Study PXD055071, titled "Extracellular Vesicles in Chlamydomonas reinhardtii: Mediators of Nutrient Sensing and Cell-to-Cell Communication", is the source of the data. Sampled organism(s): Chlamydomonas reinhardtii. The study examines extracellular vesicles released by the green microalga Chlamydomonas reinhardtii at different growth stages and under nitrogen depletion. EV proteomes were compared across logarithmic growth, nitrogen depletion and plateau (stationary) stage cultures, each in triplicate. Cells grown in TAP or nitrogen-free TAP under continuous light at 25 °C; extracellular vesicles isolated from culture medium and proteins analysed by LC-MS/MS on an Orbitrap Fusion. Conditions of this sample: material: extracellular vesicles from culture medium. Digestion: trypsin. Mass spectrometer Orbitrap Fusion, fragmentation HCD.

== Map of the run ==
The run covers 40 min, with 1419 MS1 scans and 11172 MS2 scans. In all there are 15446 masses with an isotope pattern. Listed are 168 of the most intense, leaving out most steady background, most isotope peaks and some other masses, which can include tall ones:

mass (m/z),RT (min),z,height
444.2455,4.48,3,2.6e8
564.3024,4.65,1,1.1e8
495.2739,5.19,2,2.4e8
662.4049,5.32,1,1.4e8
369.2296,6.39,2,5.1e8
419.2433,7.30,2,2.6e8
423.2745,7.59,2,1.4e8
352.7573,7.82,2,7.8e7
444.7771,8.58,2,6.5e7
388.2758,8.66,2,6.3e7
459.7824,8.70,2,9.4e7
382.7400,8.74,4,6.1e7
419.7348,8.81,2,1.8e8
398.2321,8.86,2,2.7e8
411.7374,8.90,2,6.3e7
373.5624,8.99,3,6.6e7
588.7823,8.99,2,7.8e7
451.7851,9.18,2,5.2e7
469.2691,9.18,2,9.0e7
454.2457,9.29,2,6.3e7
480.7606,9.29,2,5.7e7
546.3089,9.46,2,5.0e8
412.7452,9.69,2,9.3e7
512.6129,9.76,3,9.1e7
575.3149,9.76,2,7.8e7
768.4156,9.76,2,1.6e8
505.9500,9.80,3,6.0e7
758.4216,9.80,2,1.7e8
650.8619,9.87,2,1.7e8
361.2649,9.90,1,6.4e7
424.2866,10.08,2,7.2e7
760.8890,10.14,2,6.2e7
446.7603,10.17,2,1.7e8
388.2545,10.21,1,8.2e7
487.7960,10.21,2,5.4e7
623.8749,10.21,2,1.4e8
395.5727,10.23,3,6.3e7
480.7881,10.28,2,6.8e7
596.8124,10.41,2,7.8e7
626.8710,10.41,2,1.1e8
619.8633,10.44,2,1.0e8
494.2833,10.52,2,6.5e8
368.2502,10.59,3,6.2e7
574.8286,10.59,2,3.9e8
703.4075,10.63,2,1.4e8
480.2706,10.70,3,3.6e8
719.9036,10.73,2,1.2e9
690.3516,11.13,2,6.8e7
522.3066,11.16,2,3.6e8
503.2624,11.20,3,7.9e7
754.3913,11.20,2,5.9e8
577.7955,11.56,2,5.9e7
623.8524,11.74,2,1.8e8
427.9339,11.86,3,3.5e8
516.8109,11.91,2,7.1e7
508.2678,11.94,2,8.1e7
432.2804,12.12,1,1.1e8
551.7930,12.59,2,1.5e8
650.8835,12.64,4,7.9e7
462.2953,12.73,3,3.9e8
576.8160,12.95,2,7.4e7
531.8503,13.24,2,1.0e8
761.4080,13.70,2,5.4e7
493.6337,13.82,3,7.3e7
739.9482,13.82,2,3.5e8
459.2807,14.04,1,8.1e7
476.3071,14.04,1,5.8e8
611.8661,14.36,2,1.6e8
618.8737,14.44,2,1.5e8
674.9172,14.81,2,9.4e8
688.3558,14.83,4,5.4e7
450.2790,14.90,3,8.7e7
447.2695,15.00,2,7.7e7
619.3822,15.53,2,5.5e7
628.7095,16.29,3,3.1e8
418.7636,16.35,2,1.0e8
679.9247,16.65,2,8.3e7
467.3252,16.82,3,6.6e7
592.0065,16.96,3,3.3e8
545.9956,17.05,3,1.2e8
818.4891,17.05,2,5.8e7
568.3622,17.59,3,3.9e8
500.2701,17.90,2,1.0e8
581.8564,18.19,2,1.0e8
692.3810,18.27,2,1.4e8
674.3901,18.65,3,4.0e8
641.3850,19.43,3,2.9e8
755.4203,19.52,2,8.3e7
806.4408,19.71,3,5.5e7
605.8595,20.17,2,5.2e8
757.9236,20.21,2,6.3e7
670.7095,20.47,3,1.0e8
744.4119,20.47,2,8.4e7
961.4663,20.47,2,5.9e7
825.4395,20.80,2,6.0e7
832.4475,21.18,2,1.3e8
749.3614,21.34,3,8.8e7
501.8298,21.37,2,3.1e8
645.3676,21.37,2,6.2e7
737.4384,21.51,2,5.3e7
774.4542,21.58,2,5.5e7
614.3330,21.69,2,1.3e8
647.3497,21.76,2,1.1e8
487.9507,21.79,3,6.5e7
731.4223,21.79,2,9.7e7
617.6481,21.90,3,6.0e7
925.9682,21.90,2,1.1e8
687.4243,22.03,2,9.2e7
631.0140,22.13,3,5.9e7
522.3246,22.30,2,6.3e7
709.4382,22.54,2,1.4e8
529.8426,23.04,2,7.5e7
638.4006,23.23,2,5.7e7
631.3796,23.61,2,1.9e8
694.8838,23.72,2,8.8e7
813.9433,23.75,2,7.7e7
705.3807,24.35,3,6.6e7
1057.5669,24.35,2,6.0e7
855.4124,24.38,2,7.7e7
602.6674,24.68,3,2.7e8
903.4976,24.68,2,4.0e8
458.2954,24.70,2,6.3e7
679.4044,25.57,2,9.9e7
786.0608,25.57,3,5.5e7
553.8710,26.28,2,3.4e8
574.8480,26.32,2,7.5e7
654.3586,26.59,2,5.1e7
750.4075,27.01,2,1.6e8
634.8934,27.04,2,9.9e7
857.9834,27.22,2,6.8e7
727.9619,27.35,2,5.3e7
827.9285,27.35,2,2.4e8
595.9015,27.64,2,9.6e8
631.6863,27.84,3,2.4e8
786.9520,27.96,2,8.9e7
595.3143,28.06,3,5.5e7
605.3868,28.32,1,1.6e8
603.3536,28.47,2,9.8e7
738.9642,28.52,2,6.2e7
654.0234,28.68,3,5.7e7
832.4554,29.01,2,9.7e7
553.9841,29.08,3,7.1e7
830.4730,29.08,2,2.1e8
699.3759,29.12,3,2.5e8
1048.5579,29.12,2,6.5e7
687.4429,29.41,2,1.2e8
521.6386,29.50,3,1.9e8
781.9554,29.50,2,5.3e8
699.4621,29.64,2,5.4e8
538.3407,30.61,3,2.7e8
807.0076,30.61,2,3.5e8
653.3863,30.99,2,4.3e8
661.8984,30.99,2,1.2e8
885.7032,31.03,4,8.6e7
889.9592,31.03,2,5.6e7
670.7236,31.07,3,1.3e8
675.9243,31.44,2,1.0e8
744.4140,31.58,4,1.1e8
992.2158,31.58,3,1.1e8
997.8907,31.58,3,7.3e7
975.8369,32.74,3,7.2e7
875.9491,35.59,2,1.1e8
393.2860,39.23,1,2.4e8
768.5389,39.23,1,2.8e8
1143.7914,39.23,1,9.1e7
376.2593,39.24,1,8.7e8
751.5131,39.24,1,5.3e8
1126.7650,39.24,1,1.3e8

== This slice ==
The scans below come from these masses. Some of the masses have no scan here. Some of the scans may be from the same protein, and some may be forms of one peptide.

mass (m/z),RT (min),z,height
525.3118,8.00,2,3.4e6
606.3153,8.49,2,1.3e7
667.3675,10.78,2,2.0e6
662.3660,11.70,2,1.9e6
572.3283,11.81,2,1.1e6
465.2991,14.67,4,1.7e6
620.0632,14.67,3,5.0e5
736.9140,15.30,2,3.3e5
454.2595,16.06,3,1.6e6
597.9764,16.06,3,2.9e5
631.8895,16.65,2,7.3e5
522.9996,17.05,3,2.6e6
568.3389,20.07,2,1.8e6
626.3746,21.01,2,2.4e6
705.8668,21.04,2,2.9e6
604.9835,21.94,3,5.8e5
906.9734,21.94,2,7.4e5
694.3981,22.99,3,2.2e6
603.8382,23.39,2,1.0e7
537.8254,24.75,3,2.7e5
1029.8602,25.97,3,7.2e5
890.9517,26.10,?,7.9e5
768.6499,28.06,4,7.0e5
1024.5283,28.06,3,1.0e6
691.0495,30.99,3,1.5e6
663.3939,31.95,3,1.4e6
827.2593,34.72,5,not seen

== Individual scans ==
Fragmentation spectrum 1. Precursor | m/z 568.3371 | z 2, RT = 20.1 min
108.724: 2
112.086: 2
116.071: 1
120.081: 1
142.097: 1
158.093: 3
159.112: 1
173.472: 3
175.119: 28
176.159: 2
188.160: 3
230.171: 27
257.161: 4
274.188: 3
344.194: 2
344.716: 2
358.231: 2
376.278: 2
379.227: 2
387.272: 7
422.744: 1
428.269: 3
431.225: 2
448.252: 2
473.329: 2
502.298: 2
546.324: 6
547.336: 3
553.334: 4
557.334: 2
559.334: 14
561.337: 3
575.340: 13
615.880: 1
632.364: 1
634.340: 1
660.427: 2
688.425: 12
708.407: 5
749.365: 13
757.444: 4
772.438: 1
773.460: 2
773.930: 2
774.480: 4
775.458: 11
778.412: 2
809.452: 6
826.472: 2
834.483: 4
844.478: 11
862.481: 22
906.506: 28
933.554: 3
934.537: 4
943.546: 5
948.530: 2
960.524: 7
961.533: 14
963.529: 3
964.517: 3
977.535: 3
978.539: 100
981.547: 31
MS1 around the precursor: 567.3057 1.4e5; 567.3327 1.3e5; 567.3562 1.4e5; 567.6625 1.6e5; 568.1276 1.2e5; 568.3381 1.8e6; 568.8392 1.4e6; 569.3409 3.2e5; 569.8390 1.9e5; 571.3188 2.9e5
Assigned peaks:
| m/z | ion |
|---|---|
| 175.119 | y(1) |
| 274.188 | y(2) |
| 448.252 | y(4) |
| 561.337 | y(5) |
| 708.407 | y(6) |
| 809.452 | y(7) |
| 428.269 | b(2) |
| 575.340 | b(3) |
| 688.425 | b(4) |
| 775.458 | b(5) |
| 862.481 | b(6) |
| 158.093 | y(1)-NH3 |
| 257.161 | y(2)-NH3 |
| 344.194 | y(3)-NH3 |
| 431.225 | y(4)-NH3 |
| 557.334 | b(3)-H2O |
| 757.444 | b(5)-H2O |
| 844.478 | b(6)-H2O |
| 943.546 | b(7)-H2O |
| 660.427 | a(4) |
| 559.334 | parent-H2O²⁺ |
| 112.086 | imm R-NH3 |
| 120.081 | imm F |
| 230.171 | whole tag |
Proposed peptides:
* [TMT6plex]-PTFISSVR (confidence 99%)
Protein: Pherophorin domain-containing protein (CHLRE_08g364950v5, A0A2K3DGV5)

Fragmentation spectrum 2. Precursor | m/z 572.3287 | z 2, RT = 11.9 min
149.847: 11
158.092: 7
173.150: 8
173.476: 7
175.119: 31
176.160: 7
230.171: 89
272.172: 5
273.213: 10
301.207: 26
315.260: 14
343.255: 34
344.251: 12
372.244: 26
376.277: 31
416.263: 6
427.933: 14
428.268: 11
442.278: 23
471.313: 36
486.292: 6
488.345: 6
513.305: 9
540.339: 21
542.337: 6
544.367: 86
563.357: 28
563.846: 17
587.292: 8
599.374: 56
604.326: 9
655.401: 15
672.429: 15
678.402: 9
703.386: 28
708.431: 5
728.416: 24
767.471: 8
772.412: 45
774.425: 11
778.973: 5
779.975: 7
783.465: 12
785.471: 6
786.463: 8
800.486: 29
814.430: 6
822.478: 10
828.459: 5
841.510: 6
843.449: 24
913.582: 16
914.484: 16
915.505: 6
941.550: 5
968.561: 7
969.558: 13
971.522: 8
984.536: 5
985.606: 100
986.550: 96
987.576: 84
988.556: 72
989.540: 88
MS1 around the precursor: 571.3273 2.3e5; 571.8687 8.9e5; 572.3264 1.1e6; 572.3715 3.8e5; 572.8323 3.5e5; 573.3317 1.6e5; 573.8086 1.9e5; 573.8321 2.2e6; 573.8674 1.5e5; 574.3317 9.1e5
Assigned peaks:
| m/z | ion |
|---|---|
| 175.119 | y(1) |
| 604.326 | y(6) |
| 772.412 | y(8) |
| 843.449 | y(9) |
| 301.207 | b(1) |
| 372.244 | b(2) |
| 540.339 | b(4) |
| 708.431 | b(6) |
| 822.478 | b(8) |
| 158.092 | y(1)-NH3 |
| 587.292 | y(6)-NH3 |
| 273.213 | a(1) |
| 344.251 | a(2) |
| 230.171 | whole tag |
Proposed peptides:
* [TMT6plex]-AAPAPAGGFR (confidence 99%)
Protein: Kinesin-like protein (CHLRE_09g386700v5, A0A2K3DCE9)

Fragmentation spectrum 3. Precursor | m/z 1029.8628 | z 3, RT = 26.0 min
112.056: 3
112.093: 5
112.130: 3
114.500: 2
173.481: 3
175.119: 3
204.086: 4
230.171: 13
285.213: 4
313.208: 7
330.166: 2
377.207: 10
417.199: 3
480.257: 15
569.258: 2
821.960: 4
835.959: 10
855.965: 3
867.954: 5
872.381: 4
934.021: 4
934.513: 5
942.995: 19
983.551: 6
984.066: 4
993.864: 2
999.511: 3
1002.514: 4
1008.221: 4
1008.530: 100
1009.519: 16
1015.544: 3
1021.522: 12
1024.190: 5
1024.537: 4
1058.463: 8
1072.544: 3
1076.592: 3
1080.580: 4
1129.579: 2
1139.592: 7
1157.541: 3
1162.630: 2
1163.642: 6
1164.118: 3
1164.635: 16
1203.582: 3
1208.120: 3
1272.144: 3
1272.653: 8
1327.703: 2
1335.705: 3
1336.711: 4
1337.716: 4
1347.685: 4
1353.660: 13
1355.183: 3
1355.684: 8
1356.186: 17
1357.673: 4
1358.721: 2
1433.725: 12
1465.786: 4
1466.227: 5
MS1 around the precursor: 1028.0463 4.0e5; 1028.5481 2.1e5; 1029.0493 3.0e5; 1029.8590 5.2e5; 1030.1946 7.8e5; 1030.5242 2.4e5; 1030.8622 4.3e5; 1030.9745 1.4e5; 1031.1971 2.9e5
Assigned peaks:
| m/z | ion |
|---|---|
| 175.119 | y(1) |
| 480.257 | y(4) |
| 872.381 | y(7) |
| 1058.463 | y(8) |
| 1157.541 | y(9) |
| 1353.660 | y(11) |
| 855.965 | y(12)²⁺ |
| 942.995 | y(14)²⁺ |
| 1072.544 | y(17)²⁺ |
| 1208.120 | y(20)²⁺ |
| 1272.144 | y(21)²⁺ |
| 1356.186 | y(23)²⁺ |
| 377.207 | b(1) |
| 1203.582 | b(10) |
| 867.954 | b(13)²⁺ |
| 1015.544 | b(16)²⁺ |
| 1347.685 | y(23)-NH3²⁺ |
| 1139.592 | b(10)-CH4SO |
| 1008.530 | parent-CH4SO³⁺ |
| 1024.190 | parent-NH3³⁺ |
| 230.171 | whole tag |
| 1272.653 | y(21)²⁺+i |
Proposed peptides:
* [TMT6plex]-M[Oxidation]PAQGTLSGDSSK[TMT6plex]PVVWYNDASFR (confidence 99%)
Protein: Pherophorin domain-containing protein (CHLRE_08g364950v5, A0A2K3DGV5)

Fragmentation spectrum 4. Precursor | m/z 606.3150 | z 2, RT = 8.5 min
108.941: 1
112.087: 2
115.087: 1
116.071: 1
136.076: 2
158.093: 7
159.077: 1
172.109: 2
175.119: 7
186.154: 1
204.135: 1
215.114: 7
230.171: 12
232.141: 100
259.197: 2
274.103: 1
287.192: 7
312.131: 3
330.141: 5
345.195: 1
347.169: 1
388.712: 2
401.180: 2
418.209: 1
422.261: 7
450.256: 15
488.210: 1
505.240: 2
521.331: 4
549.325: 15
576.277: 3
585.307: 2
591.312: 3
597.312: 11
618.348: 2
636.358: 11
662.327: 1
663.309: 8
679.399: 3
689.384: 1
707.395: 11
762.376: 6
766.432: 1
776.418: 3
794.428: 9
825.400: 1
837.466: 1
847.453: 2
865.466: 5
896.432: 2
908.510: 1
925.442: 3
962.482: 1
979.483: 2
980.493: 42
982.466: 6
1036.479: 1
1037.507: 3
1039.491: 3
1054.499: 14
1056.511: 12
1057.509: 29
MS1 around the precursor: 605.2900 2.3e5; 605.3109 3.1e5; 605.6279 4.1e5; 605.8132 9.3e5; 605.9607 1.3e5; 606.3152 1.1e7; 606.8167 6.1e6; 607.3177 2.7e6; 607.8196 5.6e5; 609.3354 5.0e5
Assigned peaks:
| m/z | ion |
|---|---|
| 175.119 | y(1) |
| 232.141 | y(2) |
| 347.169 | y(3) |
| 418.209 | y(4) |
| 505.240 | y(5) |
| 576.277 | y(6) |
| 663.309 | y(7) |
| 762.376 | y(8) |
| 925.442 | y(9) |
| 287.192 | b(1) |
| 450.256 | b(2) |
| 549.325 | b(3) |
| 636.358 | b(4) |
| 707.395 | b(5) |
| 794.428 | b(6) |
| 865.466 | b(7) |
| 980.493 | b(8) |
| 1037.507 | b(9) |
| 158.093 | y(1)-NH3 |
| 215.114 | y(2)-NH3 |
| 330.141 | y(3)-NH3 |
| 401.180 | y(4)-NH3 |
| 488.210 | y(5)-NH3 |
| 618.348 | b(4)-H2O |
| 689.384 | b(5)-H2O |
| 776.418 | b(6)-H2O |
| 847.453 | b(7)-H2O |
| 962.482 | b(8)-H2O |
| 259.197 | a(1) |
| 422.261 | a(2) |
| 521.331 | a(3) |
| 679.399 | a(5) |
| 766.432 | a(6) |
| 837.466 | a(7) |
| 597.312 | parent-H2O²⁺ |
| 159.077 | internal-SA |
| 274.103 | internal-SAD |
| 112.087 | imm R-NH3 |
| 136.076 | imm Y |
| 230.171 | whole tag |
Proposed peptides:
* [TMT6plex]-GYVSASADGR (confidence 99%)
Protein: Pherophorin domain-containing protein (CHLRE_02g077550v5, A8IA98)

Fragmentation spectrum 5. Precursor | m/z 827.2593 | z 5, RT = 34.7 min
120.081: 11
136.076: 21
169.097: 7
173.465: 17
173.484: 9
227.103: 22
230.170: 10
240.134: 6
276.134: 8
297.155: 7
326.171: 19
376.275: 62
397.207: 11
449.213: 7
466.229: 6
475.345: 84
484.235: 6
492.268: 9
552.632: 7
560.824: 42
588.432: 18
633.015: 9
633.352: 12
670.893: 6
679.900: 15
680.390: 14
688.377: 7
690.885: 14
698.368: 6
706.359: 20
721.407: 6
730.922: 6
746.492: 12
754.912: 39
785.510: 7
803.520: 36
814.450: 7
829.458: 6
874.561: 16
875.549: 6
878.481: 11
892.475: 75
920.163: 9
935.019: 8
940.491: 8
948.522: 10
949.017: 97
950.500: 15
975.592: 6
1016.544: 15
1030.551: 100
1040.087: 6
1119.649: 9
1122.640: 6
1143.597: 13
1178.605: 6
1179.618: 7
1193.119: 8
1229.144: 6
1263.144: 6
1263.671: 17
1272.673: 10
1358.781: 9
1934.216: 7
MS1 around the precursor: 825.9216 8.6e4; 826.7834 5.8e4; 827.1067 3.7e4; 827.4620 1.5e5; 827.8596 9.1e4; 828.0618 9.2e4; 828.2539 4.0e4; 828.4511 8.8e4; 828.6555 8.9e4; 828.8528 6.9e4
Assigned peaks: -
Proposed peptides: unassigned

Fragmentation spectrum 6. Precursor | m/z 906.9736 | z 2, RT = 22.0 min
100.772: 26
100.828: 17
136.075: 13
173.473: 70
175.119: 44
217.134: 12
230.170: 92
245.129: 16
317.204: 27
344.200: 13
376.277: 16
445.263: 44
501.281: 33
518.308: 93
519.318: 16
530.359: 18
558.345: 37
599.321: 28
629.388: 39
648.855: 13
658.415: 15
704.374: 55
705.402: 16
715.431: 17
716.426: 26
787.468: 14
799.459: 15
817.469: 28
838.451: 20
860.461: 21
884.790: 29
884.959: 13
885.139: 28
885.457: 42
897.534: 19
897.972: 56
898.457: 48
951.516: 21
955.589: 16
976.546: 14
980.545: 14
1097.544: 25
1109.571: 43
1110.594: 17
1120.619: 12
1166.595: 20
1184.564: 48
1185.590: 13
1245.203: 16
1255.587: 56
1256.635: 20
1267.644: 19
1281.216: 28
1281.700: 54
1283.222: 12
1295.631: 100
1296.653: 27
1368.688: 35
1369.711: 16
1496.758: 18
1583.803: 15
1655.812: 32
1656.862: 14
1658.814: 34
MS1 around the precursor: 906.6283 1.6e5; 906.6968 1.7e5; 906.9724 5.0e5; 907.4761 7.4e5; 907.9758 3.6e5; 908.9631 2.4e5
Assigned peaks:
| m/z | ion |
|---|---|
| 175.119 | y(1) |
| 518.308 | y(4) |
| 704.374 | y(6) |
| 1097.544 | y(9) |
| 1184.564 | y(10) |
| 1255.587 | y(11) |
| 1368.688 | y(12) |
| 1496.758 | y(13) |
| 317.204 | b(1) |
| 445.263 | b(2) |
| 558.345 | b(3) |
| 629.388 | b(4) |
| 716.426 | b(5) |
| 817.469 | b(6) |
| 1109.571 | b(8) |
| 1166.595 | b(9) |
| 1295.631 | b(10) |
| 501.281 | y(4)-NH3 |
| 799.459 | b(6)-H2O |
| 530.359 | a(3) |
| 1267.644 | a(10) |
| 897.972 | parent-H2O²⁺ |
| 898.457 | parent-NH3²⁺ |
| 217.134 | internal-PF-CO |
| 245.129 | internal-PF |
| 344.200 | internal-PFV |
| 136.075 | imm Y |
| 230.170 | whole tag |
Proposed peptides:
* [TMT6plex]-SQLASTYEGEPFVR (confidence 99%)
Protein: Probable N-acetyl-gamma-glutamyl-phosphate reductase, chloroplastic (CHLRE_03g146187v5, A8J2X6)

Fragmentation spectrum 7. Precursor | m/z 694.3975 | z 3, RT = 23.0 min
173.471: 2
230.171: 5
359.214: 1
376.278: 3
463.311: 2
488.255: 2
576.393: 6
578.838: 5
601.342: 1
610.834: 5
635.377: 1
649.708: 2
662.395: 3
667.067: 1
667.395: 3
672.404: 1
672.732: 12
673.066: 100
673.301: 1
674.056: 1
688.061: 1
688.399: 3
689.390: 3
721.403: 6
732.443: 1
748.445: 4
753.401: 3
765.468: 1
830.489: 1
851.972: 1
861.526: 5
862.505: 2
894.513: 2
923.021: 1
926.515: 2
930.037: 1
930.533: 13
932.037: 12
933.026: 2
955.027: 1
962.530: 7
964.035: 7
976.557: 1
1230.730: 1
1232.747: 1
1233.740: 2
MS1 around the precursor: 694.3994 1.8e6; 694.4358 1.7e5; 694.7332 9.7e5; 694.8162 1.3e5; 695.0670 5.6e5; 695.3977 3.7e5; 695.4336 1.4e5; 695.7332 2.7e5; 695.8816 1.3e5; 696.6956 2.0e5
Assigned peaks:
| m/z | ion |
|---|---|
| 376.278 | y(1) |
| 463.311 | y(2) |
| 576.393 | y(3) |
| 748.445 | y(5) |
| 861.526 | y(6) |
| 976.557 | y(7) |
| 359.214 | b(1) |
| 488.255 | b(2) |
| 601.342 | b(3) |
| 610.834 | b(6)²⁺ |
| 753.401 | b(9)²⁺ |
| 673.066 | parent-CH4SO³⁺ |
| 688.399 | parent-H2O³⁺ |
| 230.171 | whole tag |
Proposed peptides:
* [TMT6plex]-EELM[Oxidation]K[TMT6plex]DIGDLSK[TMT6plex] (confidence 90%)
Protein: Cyanobacterial aminoacyl-tRNA synthetase CAAD domain-containing protein (CHLRE_05g233950v5, A0A2K3DRS1)

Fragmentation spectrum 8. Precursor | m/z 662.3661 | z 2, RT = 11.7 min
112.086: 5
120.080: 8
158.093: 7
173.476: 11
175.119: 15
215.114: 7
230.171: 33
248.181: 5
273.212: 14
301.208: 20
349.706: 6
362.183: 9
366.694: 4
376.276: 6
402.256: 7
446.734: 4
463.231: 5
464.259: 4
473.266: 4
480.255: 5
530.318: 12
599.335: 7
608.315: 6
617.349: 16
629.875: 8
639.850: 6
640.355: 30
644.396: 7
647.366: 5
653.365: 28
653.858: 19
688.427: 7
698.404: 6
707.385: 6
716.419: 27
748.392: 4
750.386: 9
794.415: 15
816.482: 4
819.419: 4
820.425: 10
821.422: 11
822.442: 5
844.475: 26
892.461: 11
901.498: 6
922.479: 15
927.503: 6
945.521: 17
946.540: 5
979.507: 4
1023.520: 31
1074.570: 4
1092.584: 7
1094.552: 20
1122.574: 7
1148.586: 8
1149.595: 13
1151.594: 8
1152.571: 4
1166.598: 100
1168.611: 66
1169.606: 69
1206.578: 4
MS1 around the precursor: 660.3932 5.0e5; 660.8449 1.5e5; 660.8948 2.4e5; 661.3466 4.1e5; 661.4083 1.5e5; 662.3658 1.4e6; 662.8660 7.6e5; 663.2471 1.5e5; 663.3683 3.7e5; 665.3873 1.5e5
Assigned peaks:
| m/z | ion |
|---|---|
| 175.119 | y(1) |
| 480.255 | y(4) |
| 608.315 | y(5) |
| 707.385 | y(6) |
| 794.415 | y(7) |
| 922.479 | y(8) |
| 1023.520 | y(9) |
| 301.208 | b(1) |
| 402.256 | b(2) |
| 530.318 | b(3) |
| 617.349 | b(4) |
| 716.419 | b(5) |
| 844.475 | b(6) |
| 945.521 | b(7) |
| 1092.584 | b(8) |
| 1149.595 | b(9) |
| 158.093 | y(1)-NH3 |
| 215.114 | y(2)-NH3 |
| 362.183 | y(3)-NH3 |
| 463.231 | y(4)-NH3 |
| 599.335 | b(4)-H2O |
| 698.404 | b(5)-H2O |
| 927.503 | b(7)-H2O |
| 1074.570 | b(8)-H2O |
| 273.212 | a(1) |
| 816.482 | a(6) |
| 653.365 | parent-H2O²⁺ |
| 653.858 | parent-NH3²⁺ |
| 112.086 | imm R-NH3 |
| 120.080 | imm F |
| 230.171 | whole tag |
Proposed peptides:
* [TMT6plex]-ATQSVQTFGR (confidence 99%)
Protein: Small ribosomal subunit protein uS9c (CHLRE_13g573351v5, A8HSU7)

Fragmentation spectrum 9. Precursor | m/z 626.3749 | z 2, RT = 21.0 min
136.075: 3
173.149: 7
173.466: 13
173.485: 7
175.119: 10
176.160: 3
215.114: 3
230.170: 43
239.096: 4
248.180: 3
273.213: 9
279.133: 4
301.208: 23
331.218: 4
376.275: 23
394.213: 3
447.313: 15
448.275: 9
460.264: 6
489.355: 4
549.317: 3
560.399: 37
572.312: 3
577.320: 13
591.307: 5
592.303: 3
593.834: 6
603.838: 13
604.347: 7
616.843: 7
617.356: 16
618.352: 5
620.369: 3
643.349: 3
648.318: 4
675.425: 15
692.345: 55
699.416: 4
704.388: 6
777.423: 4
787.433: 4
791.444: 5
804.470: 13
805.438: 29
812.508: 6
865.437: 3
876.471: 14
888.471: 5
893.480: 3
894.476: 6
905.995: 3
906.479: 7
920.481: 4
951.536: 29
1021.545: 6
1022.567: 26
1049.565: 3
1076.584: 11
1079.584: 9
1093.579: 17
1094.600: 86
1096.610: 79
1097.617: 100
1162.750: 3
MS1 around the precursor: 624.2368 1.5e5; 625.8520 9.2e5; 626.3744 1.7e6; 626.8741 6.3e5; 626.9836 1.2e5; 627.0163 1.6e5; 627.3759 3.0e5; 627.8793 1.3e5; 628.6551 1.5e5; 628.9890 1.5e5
Assigned peaks:
| m/z | ion |
|---|---|
| 376.275 | y(1) |
| 447.313 | y(2) |
| 560.399 | y(3) |
| 675.425 | y(4) |
| 804.470 | y(5) |
| 951.536 | y(6) |
| 301.208 | b(1) |
| 448.275 | b(2) |
| 577.320 | b(3) |
| 692.345 | b(4) |
| 805.438 | b(5) |
| 876.471 | b(6) |
| 273.213 | a(1) |
| 549.317 | a(3) |
| 230.170 | whole tag |
Proposed peptides:
* [TMT6plex]-AFEDIAK[TMT6plex] (confidence 99%)
Protein: UTP--glucose-1-phosphate uridylyltransferase (CHLRE_04g229700v5, A8ITF3)

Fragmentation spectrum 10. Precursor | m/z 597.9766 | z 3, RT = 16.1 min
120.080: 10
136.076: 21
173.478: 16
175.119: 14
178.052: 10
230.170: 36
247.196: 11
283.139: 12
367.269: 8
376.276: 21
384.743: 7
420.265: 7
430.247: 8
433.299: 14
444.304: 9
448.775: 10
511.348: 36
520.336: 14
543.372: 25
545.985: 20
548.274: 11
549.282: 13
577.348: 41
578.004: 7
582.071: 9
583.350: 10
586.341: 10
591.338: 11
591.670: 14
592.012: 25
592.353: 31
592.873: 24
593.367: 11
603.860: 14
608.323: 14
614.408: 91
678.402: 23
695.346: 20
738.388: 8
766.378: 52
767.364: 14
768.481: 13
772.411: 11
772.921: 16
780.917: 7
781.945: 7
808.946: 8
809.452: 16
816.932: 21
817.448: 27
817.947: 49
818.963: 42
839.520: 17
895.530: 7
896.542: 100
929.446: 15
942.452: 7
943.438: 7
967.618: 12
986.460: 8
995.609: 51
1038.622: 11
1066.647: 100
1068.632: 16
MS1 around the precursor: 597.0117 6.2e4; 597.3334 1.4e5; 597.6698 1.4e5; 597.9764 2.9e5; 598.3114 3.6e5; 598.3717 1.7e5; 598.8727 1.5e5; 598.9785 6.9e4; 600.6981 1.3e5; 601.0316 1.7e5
Assigned peaks:
| m/z | ion |
|---|---|
| 376.276 | y(1) |
| 433.299 | y(2) |
| 520.336 | y(3) |
| 577.348 | y(4) |
| 678.402 | y(5) |
| 548.274 | b(3) |
| 695.346 | b(4) |
| 766.378 | b(5) |
| 929.446 | b(6) |
| 986.460 | b(7) |
| 738.388 | a(5) |
| 120.080 | imm F |
| 136.076 | imm Y |
| 230.170 | whole tag |
Proposed peptides:
* [TMT6plex]-ASC[Carbamidomethyl]FAYGQTGSGK[TMT6plex] (confidence 99%)
Protein: Kinesin-like protein (CHLRE_09g386700v5, A0A2K3DCE9)

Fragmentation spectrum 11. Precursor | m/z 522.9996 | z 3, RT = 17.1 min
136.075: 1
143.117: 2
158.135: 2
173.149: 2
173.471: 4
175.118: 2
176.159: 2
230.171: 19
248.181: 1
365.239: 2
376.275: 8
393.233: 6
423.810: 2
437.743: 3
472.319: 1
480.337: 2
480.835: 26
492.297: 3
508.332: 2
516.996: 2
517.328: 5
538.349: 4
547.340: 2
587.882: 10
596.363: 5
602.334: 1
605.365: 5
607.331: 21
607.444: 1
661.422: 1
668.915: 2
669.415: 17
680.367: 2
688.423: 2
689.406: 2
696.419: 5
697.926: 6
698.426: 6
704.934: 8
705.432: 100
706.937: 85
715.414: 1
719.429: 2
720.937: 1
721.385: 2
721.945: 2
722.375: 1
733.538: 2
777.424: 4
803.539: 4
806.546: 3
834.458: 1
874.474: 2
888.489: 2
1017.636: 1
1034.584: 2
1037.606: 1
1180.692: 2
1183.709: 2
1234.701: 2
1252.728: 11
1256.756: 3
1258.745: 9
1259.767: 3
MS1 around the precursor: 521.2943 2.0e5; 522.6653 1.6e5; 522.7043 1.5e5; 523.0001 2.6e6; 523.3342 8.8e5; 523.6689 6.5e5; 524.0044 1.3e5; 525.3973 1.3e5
Assigned peaks:
| m/z | ion |
|---|---|
| 376.275 | y(1) |
| 733.538 | y(2) |
| 423.810 | y(3)²⁺ |
| 480.835 | y(4)²⁺ |
| 538.349 | y(5)²⁺ |
| 587.882 | y(6)²⁺ |
| 393.233 | b(1) |
| 492.297 | b(2) |
| 607.331 | b(3) |
| 834.458 | b(5) |
| 596.363 | b(6)²⁺ |
| 472.319 | y(4)-NH3²⁺ |
| 365.239 | a(1) |
| 516.996 | parent-H2O³⁺ |
| 517.328 | parent-NH3³⁺ |
| 136.075 | imm Y |
| 230.171 | whole tag |
Proposed peptides:
* [TMT6plex]-YVDNLK[TMT6plex]K[TMT6plex] (confidence 99%)
Protein: Uncharacterized protein (CHLRE_03g183100v5, A8JH77)

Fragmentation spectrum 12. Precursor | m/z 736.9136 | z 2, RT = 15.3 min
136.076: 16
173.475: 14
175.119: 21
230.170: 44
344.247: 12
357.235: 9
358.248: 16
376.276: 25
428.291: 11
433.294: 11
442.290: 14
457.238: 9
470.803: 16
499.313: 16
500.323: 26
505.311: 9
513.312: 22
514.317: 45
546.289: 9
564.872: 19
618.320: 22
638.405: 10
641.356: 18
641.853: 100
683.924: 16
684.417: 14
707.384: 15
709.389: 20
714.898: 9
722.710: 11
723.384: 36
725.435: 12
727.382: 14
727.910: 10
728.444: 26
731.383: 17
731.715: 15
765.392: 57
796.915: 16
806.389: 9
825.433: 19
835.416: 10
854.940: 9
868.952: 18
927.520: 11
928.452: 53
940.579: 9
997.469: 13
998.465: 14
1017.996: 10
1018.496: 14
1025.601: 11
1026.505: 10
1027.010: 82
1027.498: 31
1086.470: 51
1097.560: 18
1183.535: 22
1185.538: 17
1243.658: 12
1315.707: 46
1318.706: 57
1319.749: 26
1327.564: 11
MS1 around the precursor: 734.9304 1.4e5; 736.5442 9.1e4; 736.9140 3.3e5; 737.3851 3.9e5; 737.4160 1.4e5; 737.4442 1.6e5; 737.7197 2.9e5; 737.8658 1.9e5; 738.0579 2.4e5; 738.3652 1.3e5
Assigned peaks:
| m/z | ion |
|---|---|
| 376.276 | y(1) |
| 638.405 | y(3) |
| 725.435 | y(4) |
| 927.520 | y(6) |
| 546.289 | b(3) |
| 835.416 | b(6) |
| 998.465 | b(7) |
| 1097.560 | b(8) |
| 727.910 | parent-H2O²⁺ |
| 136.076 | imm Y |
| 230.170 | whole tag |
Proposed peptides:
* [TMT6plex]-GMQTTSYVK[TMT6plex] (confidence 90%)
Protein: Probable N-acetyl-gamma-glutamyl-phosphate reductase, chloroplastic (CHLRE_03g146187v5, A8J2X6)

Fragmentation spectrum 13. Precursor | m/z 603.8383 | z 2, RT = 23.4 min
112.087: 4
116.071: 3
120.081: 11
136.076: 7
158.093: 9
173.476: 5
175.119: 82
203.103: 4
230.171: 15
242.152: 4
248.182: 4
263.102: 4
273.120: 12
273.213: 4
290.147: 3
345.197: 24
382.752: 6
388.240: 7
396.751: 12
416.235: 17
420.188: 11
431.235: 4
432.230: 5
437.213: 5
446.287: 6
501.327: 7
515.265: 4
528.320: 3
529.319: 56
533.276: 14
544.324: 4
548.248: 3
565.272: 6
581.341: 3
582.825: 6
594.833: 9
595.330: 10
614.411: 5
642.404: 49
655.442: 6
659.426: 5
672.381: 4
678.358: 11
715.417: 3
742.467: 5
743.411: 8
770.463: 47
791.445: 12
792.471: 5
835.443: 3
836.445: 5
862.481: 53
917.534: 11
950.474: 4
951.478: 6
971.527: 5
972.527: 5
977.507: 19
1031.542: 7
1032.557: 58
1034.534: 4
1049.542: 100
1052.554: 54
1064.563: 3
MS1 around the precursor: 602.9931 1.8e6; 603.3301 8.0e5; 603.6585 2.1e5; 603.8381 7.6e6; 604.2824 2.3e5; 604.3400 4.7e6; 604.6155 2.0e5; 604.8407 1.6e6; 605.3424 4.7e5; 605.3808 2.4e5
Assigned peaks:
| m/z | ion |
|---|---|
| 175.119 | y(1) |
| 290.147 | y(2) |
| 437.213 | y(3) |
| 565.272 | y(4) |
| 678.358 | y(5) |
| 791.445 | y(6) |
| 862.481 | y(7) |
| 345.197 | b(1) |
| 416.235 | b(2) |
| 529.319 | b(3) |
| 642.404 | b(4) |
| 770.463 | b(5) |
| 917.534 | b(6) |
| 1032.557 | b(7) |
| 158.093 | y(1)-NH3 |
| 273.120 | y(2)-NH3 |
| 420.188 | y(3)-NH3 |
| 548.248 | y(4)-NH3 |
| 388.240 | a(2) |
| 501.327 | a(3) |
| 614.411 | a(4) |
| 742.467 | a(5) |
| 594.833 | parent-H2O²⁺ |
| 595.330 | parent-NH3²⁺ |
| 242.152 | internal-LQ |
| 263.102 | internal-FD |
| 112.087 | imm R-NH3 |
| 120.081 | imm F |
| 230.171 | whole tag |
Proposed peptides:
* [TMT6plex]-DALLQFDR (confidence 99%)
Protein: Small ribosomal subunit protein uS9c (CHLRE_13g573351v5, A8HSU7)
Likely interfering peptide: [TMT6plex]-SDTPILDYQLQQR [z=3] - y(3) 431.235, b(2) 432.230, b(3) 533.276, y(4) 544.324, y(5) 672.381, b(5) 743.411, y(6) 835.443, y(7) 950.474, b(7) 971.527

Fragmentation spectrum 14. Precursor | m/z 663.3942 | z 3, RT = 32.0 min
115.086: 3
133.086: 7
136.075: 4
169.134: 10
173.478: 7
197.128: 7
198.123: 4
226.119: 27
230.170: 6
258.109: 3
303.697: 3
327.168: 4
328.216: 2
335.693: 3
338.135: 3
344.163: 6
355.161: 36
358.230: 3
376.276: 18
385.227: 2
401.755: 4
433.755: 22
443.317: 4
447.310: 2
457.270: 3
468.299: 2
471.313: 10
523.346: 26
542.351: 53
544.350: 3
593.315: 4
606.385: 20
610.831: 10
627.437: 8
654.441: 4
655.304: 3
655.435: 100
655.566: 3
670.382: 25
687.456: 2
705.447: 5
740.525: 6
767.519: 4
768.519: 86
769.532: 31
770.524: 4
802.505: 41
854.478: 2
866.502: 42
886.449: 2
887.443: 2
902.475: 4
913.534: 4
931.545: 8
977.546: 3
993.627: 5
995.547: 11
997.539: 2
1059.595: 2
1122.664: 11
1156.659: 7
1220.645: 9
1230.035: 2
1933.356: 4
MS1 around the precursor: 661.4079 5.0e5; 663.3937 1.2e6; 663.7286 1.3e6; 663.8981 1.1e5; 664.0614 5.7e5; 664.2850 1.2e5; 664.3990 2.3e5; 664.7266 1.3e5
Assigned peaks:
| m/z | ion |
|---|---|
| 376.276 | y(1) |
| 523.346 | y(2) |
| 670.382 | y(3) |
| 335.693 | y(3)²⁺ |
| 385.227 | y(4)²⁺ |
| 866.502 | y(5) |
| 433.755 | y(5)²⁺ |
| 995.547 | y(6) |
| 1220.645 | y(8) |
| 610.831 | y(8)²⁺ |
| 358.230 | b(2) |
| 471.313 | b(3) |
| 542.351 | b(4) |
| 655.435 | b(5) |
| 768.519 | b(6) |
| 993.627 | b(8) |
| 1122.664 | b(9) |
| 606.385 | y(3)-CH4SO |
| 303.697 | y(3)-CH4SO²⁺ |
| 705.447 | y(4)-CH4SO |
| 802.505 | y(5)-CH4SO |
| 401.755 | y(5)-CH4SO²⁺ |
| 931.545 | y(6)-CH4SO |
| 1156.659 | y(8)-CH4SO |
| 443.317 | a(3) |
| 627.437 | a(5) |
| 740.525 | a(6) |
| 169.134 | internal-PV-CO |
| 197.128 | internal-PV |
| 198.123 | internal-PQ-CO |
| 226.119 | internal-PQ |
| 258.109 | internal-QE |
| 344.163 | internal-PVM[Oxidation] |
| 355.161 | internal-PQE |
| 230.170 | whole tag |
Proposed peptides:
* [TMT6plex]-AGIAIIPQEPVM[Oxidation]FK[TMT6plex] (confidence 99%)
Protein: Putative ABC transporter (CrMRP2, Q50JT7)

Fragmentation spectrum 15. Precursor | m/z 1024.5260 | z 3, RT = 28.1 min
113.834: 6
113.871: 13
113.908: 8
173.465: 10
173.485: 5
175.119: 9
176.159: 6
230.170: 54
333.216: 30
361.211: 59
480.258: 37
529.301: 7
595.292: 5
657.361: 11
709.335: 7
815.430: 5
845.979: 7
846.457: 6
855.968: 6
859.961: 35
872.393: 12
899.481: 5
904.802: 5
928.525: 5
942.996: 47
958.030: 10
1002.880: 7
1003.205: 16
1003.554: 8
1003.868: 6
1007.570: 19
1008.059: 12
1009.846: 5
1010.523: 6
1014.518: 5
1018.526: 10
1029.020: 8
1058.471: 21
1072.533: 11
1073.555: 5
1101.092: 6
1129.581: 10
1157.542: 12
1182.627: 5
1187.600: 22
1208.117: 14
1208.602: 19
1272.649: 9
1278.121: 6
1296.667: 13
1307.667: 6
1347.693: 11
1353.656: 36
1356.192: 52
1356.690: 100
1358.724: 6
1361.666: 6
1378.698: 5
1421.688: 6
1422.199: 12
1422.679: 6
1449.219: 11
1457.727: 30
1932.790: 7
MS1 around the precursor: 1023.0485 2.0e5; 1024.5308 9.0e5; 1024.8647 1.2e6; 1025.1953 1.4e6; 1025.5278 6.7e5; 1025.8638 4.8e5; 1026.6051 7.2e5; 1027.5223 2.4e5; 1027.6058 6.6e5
Compared with scan 3, the neutral mass is about 16.01 Da lighter. Shared peaks include that scan's y(8), y(9), y(11), y(12)²⁺, y(14)²⁺, y(17)²⁺, y(20)²⁺ and y(23)²⁺. Moved by the same mass, divided by the ion's charge: that scan's b(13)²⁺ to 859.961.
Assigned peaks:
| m/z | ion |
|---|---|
| 175.119 | y(1) |
| 480.258 | y(4) |
| 595.292 | y(5) |
| 709.335 | y(6) |
| 872.393 | y(7) |
| 1058.471 | y(8) |
| 1157.542 | y(9) |
| 1353.656 | y(11) |
| 855.968 | y(12)²⁺ |
| 899.481 | y(13)²⁺ |
| 942.996 | y(14)²⁺ |
| 1029.020 | y(16)²⁺ |
| 1072.533 | y(17)²⁺ |
| 1208.117 | y(20)²⁺ |
| 1307.667 | y(22)²⁺ |
| 1356.192 | y(23)²⁺ |
| 361.211 | b(1) |
| 529.301 | b(3) |
| 657.361 | b(4) |
| 815.430 | b(6) |
| 928.525 | b(7) |
| 1187.600 | b(10) |
| 1361.666 | b(12) |
| 859.961 | b(13)²⁺ |
| 958.030 | b(15)²⁺ |
| 1007.570 | b(16)²⁺ |
| 1296.667 | b(20)²⁺ |
| 1449.219 | b(23)²⁺ |
| 1347.693 | y(23)-NH3²⁺ |
| 333.216 | a(1) |
| 1018.526 | parent-H2O³⁺ |
| 230.170 | whole tag |
| 1356.690 | y(23)²⁺+i |
Proposed peptides:
* [TMT6plex]-MPAQGTLSGDSSK[TMT6plex]PVVWYNDASFR (confidence 99%)
Protein: Pherophorin domain-containing protein (CHLRE_08g364950v5, A0A2K3DGV5)

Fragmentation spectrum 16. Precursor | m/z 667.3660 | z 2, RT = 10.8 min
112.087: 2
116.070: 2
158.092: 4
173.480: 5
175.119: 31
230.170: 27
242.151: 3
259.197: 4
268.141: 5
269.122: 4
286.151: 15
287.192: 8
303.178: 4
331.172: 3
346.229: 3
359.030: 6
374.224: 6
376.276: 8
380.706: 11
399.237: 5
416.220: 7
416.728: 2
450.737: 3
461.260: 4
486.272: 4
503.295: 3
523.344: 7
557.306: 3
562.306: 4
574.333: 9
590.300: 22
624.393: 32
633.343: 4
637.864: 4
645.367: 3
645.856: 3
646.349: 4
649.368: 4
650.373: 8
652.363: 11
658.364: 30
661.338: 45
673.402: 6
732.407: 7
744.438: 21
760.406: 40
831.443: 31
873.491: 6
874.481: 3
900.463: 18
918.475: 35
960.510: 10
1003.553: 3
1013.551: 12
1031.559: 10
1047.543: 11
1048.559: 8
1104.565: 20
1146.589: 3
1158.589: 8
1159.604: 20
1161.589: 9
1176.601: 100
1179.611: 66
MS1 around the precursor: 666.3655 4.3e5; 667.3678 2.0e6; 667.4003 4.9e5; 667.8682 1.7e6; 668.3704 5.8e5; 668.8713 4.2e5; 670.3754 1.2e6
Assigned peaks:
| m/z | ion |
|---|---|
| 175.119 | y(1) |
| 303.178 | y(2) |
| 503.295 | y(4) |
| 574.333 | y(5) |
| 673.402 | y(6) |
| 744.438 | y(7) |
| 960.510 | y(9) |
| 1047.543 | y(10) |
| 287.192 | b(1) |
| 374.224 | b(2) |
| 461.260 | b(3) |
| 590.300 | b(4) |
| 661.338 | b(5) |
| 760.406 | b(6) |
| 831.443 | b(7) |
| 918.475 | b(8) |
| 1031.559 | b(9) |
| 158.092 | y(1)-NH3 |
| 286.151 | y(2)-NH3 |
| 399.237 | y(3)-NH3 |
| 486.272 | y(4)-NH3 |
| 557.306 | y(5)-NH3 |
| 900.463 | b(8)-H2O |
| 1013.551 | b(9)-H2O |
| 259.197 | a(1) |
| 346.229 | a(2) |
| 562.306 | a(4) |
| 633.343 | a(5) |
| 732.407 | a(6) |
| 658.364 | parent-H2O²⁺ |
| 242.151 | internal-LQ |
| 112.087 | imm R-NH3 |
| 230.170 | whole tag |
Proposed peptides:
* [TMT6plex]-GSSEAVASLQR (confidence 99%)
Protein: Putative ABC transporter (CrMRP2, Q50JT7)

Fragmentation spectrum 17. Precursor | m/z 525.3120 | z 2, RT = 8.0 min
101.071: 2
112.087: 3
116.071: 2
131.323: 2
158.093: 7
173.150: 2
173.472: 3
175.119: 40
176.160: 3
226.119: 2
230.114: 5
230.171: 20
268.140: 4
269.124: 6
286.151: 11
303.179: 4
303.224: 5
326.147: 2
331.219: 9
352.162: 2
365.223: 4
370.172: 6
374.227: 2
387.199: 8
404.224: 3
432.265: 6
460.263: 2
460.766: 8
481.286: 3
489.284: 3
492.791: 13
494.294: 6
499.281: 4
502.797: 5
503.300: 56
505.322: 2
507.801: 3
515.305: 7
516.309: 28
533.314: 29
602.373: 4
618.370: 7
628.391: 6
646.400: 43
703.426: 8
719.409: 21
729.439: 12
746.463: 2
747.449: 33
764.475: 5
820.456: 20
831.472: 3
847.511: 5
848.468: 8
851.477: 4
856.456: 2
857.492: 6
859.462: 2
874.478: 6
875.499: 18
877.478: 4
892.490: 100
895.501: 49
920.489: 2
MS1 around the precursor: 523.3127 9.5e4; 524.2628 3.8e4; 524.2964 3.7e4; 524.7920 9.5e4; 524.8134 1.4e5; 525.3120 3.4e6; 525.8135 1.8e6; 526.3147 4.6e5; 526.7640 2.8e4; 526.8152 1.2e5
Assigned peaks:
| m/z | ion |
|---|---|
| 175.119 | y(1) |
| 303.179 | y(2) |
| 404.224 | y(3) |
| 719.409 | y(6) |
| 331.219 | b(1) |
| 432.265 | b(2) |
| 533.314 | b(3) |
| 646.400 | b(4) |
| 747.449 | b(5) |
| 875.499 | b(6) |
| 158.093 | y(1)-NH3 |
| 286.151 | y(2)-NH3 |
| 387.199 | y(3)-NH3 |
| 515.305 | b(3)-H2O |
| 628.391 | b(4)-H2O |
| 729.439 | b(5)-H2O |
| 857.492 | b(6)-H2O |
| 303.224 | a(1) |
| 505.322 | a(3) |
| 847.511 | a(6) |
| 516.309 | parent-H2O²⁺ |
| 230.114 | internal-TQ |
| 101.071 | imm Q |
| 112.087 | imm R-NH3 |
| 230.171 | whole tag |
Proposed peptides:
* [TMT6plex]-TTTLTQR (confidence 99%)
Protein: Clathrin light chain (CHLRE_03g155650v5, A8J7K1)

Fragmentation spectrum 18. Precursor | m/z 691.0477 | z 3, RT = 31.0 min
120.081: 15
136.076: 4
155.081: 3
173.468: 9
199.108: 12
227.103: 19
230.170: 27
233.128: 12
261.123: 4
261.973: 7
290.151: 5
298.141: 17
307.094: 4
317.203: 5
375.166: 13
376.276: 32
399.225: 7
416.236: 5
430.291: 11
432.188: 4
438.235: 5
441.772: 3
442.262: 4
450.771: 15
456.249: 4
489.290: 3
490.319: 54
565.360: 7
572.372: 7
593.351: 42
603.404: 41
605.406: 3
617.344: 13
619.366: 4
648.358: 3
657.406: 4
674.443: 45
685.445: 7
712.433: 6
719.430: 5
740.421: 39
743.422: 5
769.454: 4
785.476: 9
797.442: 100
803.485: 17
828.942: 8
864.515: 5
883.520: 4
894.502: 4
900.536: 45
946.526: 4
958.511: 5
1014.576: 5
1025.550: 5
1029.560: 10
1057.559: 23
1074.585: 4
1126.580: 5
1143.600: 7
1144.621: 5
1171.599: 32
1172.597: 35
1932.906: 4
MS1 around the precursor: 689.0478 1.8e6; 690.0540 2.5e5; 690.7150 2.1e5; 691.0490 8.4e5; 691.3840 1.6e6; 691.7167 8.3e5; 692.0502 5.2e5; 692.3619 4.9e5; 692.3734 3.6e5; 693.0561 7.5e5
Assigned peaks:
| m/z | ion |
|---|---|
| 376.276 | y(1) |
| 490.319 | y(2) |
| 603.404 | y(3) |
| 674.443 | y(4) |
| 803.485 | y(5) |
| 900.536 | y(6) |
| 450.771 | y(6)²⁺ |
| 1014.576 | y(7) |
| 317.203 | b(1) |
| 430.291 | b(2) |
| 593.351 | b(3) |
| 740.421 | b(4) |
| 797.442 | b(5) |
| 894.502 | b(6) |
| 1057.559 | b(7) |
| 1171.599 | b(8) |
| 785.476 | y(5)-H2O |
| 441.772 | y(6)-H2O²⁺ |
| 442.262 | y(6)-NH3²⁺ |
| 565.360 | a(3) |
| 1029.560 | a(7) |
| 1143.600 | a(8) |
| 155.081 | internal-GP |
| 199.108 | internal-PE-CO |
| 227.103 | internal-PE |
| 233.128 | internal-PY-CO |
| 261.123 | internal-PY |
| 298.141 | internal-PEA |
| 375.166 | internal-PYN |
| 432.188 | internal-GPYN |
| 120.081 | imm F |
| 136.076 | imm Y |
| 230.170 | whole tag |
| 1172.597 | b(8)+i |
Proposed peptides:
* [TMT6plex]-SLYFGPYNPEALNK[TMT6plex] (confidence 99%)
Protein: Putative ABC transporter (CrMRP2, Q50JT7)

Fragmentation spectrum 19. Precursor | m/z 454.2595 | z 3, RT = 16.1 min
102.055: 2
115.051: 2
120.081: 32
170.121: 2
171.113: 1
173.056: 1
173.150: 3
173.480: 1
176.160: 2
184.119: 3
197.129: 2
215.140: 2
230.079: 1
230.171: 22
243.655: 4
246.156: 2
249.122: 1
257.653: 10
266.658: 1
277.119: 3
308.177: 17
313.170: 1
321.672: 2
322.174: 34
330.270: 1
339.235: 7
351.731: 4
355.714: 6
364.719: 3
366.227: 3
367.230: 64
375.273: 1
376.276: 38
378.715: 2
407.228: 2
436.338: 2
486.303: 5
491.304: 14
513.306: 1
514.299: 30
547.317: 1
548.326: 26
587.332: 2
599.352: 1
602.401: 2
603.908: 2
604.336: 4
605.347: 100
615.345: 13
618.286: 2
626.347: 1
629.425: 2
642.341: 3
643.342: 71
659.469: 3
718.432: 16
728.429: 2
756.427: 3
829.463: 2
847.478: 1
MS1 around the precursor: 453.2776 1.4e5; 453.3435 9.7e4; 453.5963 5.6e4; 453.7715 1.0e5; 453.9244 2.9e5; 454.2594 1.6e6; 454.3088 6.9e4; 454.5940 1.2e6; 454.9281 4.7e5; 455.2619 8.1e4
Assigned peaks:
| m/z | ion |
|---|---|
| 376.276 | y(1) |
| 491.304 | y(2) |
| 246.156 | y(2)²⁺ |
| 548.326 | y(3) |
| 605.347 | y(4) |
| 718.432 | y(5) |
| 847.478 | y(6) |
| 367.230 | b(1) |
| 184.119 | b(1)²⁺ |
| 514.299 | b(2) |
| 257.653 | b(2)²⁺ |
| 643.342 | b(3) |
| 322.174 | b(3)²⁺ |
| 756.427 | b(4) |
| 378.715 | b(4)²⁺ |
| 407.228 | b(5)²⁺ |
| 587.332 | y(4)-H2O |
| 829.463 | y(6)-H2O |
| 313.170 | b(3)-H2O²⁺ |
| 339.235 | a(1) |
| 486.303 | a(2) |
| 615.345 | a(3) |
| 728.429 | a(4) |
| 115.051 | internal-GG |
| 171.113 | internal-IG |
| 173.056 | internal-GD |
| 230.079 | internal-GGD |
| 249.122 | internal-FE-CO |
| 277.119 | internal-FE |
| 102.055 | imm E |
| 120.081 | imm F |
| 230.171 | whole tag |
Proposed peptides:
* [TMT6plex]-HFEIGGDK[TMT6plex] (confidence 99%)
Protein: Large ribosomal subunit protein eL42 (RPL44, P49213)

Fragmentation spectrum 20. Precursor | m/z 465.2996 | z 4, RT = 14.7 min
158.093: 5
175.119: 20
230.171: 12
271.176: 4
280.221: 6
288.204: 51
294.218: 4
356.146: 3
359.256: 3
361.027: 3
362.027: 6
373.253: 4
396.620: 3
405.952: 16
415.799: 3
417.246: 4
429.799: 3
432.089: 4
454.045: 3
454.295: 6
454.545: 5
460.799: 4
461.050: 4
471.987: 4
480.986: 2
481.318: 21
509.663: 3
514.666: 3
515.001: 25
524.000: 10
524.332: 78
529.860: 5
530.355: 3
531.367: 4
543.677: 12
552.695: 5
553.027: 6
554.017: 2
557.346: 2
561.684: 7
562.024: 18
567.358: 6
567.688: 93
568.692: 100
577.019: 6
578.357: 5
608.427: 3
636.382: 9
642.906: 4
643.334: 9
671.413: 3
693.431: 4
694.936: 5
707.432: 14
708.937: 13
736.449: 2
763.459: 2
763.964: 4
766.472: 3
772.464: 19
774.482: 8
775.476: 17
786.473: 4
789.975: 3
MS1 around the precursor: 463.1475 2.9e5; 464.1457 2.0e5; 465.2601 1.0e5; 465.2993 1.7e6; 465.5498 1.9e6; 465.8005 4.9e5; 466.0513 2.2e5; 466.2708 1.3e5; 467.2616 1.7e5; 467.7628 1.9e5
Assigned peaks:
| m/z | ion |
|---|---|
| 175.119 | y(1) |
| 288.204 | y(2) |
| 417.246 | y(3) |
| 557.346 | y(7)²⁺ |
| 636.382 | y(9)²⁺ |
| 294.218 | b(1)²⁺ |
| 373.253 | b(3)²⁺ |
| 429.799 | b(4)²⁺ |
| 608.427 | b(5)²⁺ |
| 405.952 | b(5)³⁺ |
| 481.318 | b(7)³⁺ |
| 524.332 | b(8)³⁺ |
| 562.024 | b(9)³⁺ |
| 158.093 | y(1)-NH3 |
| 271.176 | y(2)-NH3 |
| 460.799 | parent-H2O⁴⁺ |
| 356.146 | internal-PEE |
| 230.171 | whole tag |
| 461.050 | parent-H2O⁴⁺+i |
Proposed peptides:
* [TMT6plex]-K[TMT6plex]GTIK[TMT6plex]PEELR (confidence 99%)
Protein: Putative ABC transporter (CrMRP2, Q50JT7)

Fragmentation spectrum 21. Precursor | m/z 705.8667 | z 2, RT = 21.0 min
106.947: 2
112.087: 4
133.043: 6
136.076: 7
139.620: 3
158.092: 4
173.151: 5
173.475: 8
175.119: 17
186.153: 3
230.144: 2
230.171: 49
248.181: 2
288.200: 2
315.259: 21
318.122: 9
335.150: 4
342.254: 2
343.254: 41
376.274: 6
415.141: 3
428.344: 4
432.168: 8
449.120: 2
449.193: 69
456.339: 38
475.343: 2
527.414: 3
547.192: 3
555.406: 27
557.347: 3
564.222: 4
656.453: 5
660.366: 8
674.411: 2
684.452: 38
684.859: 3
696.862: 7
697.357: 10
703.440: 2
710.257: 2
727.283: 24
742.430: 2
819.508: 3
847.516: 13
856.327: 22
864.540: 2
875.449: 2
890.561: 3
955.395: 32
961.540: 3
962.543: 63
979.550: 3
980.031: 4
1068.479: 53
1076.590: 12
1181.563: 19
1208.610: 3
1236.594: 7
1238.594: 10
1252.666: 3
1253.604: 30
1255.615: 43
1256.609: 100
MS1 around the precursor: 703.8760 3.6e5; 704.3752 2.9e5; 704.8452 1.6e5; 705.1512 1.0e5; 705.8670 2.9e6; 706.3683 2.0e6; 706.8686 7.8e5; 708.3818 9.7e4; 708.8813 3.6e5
Assigned peaks:
| m/z | ion |
|---|---|
| 175.119 | y(1) |
| 335.150 | y(2) |
| 449.193 | y(3) |
| 564.222 | y(4) |
| 727.283 | y(5) |
| 856.327 | y(6) |
| 955.395 | y(7) |
| 1068.479 | y(8) |
| 343.254 | b(1) |
| 456.339 | b(2) |
| 555.406 | b(3) |
| 684.452 | b(4) |
| 847.516 | b(5) |
| 962.543 | b(6) |
| 1076.590 | b(7) |
| 158.092 | y(1)-NH3 |
| 318.122 | y(2)-NH3 |
| 432.168 | y(3)-NH3 |
| 547.192 | y(4)-NH3 |
| 710.257 | y(5)-NH3 |
| 315.259 | a(1) |
| 428.344 | a(2) |
| 527.414 | a(3) |
| 656.453 | a(4) |
| 696.862 | parent-H2O²⁺ |
| 697.357 | parent-NH3²⁺ |
| 112.087 | imm R-NH3 |
| 133.043 | imm C(cam) |
| 136.076 | imm Y |
| 230.171 | whole tag |
Proposed peptides:
* [TMT6plex]-LLVEYDNC[Carbamidomethyl]R (confidence 99%)
Protein: RuBisCO large subunit-binding protein subunit alpha, chloroplastic (Q42694)

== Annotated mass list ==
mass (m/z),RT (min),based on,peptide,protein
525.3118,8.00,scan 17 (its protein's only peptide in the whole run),[TMT6plex]-TTTLTQR,Clathrin light chain (A8J7K1) (rests on one peptide)
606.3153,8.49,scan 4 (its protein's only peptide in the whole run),[TMT6plex]-GYVSASADGR,Pherophorin domain-containing protein (A8IA98) (rests on one peptide)
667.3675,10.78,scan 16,[TMT6plex]-GSSEAVASLQR,CrMRP2
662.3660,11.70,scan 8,[TMT6plex]-ATQSVQTFGR,Small ribosomal subunit protein uS9c (A8HSU7)
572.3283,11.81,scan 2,[TMT6plex]-AAPAPAGGFR,Kinesin-like protein (A0A2K3DCE9)
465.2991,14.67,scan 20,[TMT6plex]-K[TMT6plex]GTIK[TMT6plex]PEELR,CrMRP2
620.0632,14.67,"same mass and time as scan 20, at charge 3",[TMT6plex]-K[TMT6plex]GTIK[TMT6plex]PEELR,CrMRP2
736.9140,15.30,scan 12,[TMT6plex]-GMQTTSYVK[TMT6plex],"Probable N-acetyl-gamma-glutamyl-phosphate reductase, chloroplastic (A8J2X6)"
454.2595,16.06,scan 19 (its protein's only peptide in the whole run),[TMT6plex]-HFEIGGDK[TMT6plex],RPL44 (rests on one peptide)
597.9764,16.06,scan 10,[TMT6plex]-ASC[Carbamidomethyl]FAYGQTGSGK[TMT6plex],Kinesin-like protein (A0A2K3DCE9)
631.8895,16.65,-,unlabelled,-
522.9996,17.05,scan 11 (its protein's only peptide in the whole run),[TMT6plex]-YVDNLK[TMT6plex]K[TMT6plex],Uncharacterized protein (A8JH77) (rests on one peptide)
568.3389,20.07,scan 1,[TMT6plex]-PTFISSVR,Pherophorin domain-containing protein (A0A2K3DGV5)
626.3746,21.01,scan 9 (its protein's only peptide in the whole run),[TMT6plex]-AFEDIAK[TMT6plex],UTP--glucose-1-phosphate uridylyltransferase (A8ITF3) (rests on one peptide)
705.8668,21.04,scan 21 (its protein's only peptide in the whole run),[TMT6plex]-LLVEYDNC[Carbamidomethyl]R,"RuBisCO large subunit-binding protein subunit alpha, chloroplastic (Q42694) (rests on one peptide)"
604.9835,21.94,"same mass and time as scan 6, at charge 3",[TMT6plex]-SQLASTYEGEPFVR,"Probable N-acetyl-gamma-glutamyl-phosphate reductase, chloroplastic (A8J2X6)"
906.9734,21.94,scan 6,[TMT6plex]-SQLASTYEGEPFVR,"Probable N-acetyl-gamma-glutamyl-phosphate reductase, chloroplastic (A8J2X6)"
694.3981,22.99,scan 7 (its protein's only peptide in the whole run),[TMT6plex]-EELM[Oxidation]K[TMT6plex]DIGDLSK[TMT6plex],Cyanobacterial aminoacyl-tRNA synthetase CAAD domain-containing protein (A0A2K3DRS1) (rests on one peptide)
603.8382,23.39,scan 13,[TMT6plex]-DALLQFDR,Small ribosomal subunit protein uS9c (A8HSU7)
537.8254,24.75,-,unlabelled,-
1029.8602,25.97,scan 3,[TMT6plex]-M[Oxidation]PAQGTLSGDSSK[TMT6plex]PVVWYNDASFR,Pherophorin domain-containing protein (A0A2K3DGV5)
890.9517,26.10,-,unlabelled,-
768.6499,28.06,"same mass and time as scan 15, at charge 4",[TMT6plex]-MPAQGTLSGDSSK[TMT6plex]PVVWYNDASFR,Pherophorin domain-containing protein (A0A2K3DGV5)
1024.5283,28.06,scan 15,[TMT6plex]-MPAQGTLSGDSSK[TMT6plex]PVVWYNDASFR,Pherophorin domain-containing protein (A0A2K3DGV5)
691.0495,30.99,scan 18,[TMT6plex]-SLYFGPYNPEALNK[TMT6plex],CrMRP2
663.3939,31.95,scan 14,[TMT6plex]-AGIAIIPQEPVM[Oxidation]FK[TMT6plex],CrMRP2
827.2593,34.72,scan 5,unlabelled,-

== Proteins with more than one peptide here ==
- Scans 1, 3 and 15: 2 peptides of Pherophorin domain-containing protein (CHLRE_08g364950v5, A0A2K3DGV5). These scans cover residues 363-386 and 549-556 of its 573 residues.
- Scans 2 and 10: 2 peptides of Kinesin-like protein (CHLRE_09g386700v5, A0A2K3DCE9). These scans cover residues 213-225 and 338-347 of its 647 residues.
- Scans 6 and 12: 2 peptides of Probable N-acetyl-gamma-glutamyl-phosphate reductase, chloroplastic (CHLRE_03g146187v5, A8J2X6). These scans cover residues 278-286 and 298-311 of its 383 residues.
- Scans 8 and 13: 2 peptides of Small ribosomal subunit protein uS9c (CHLRE_13g573351v5, A8HSU7). These scans cover residues 2-11 and 106-113 of its 142 residues.
- Scans 14, 16, 18 and 20: 4 peptides of Putative ABC transporter (CrMRP2, Q50JT7). These scans cover residues 46-55, 389-399, 621-634 and 1236-1249 of its 1416 residues.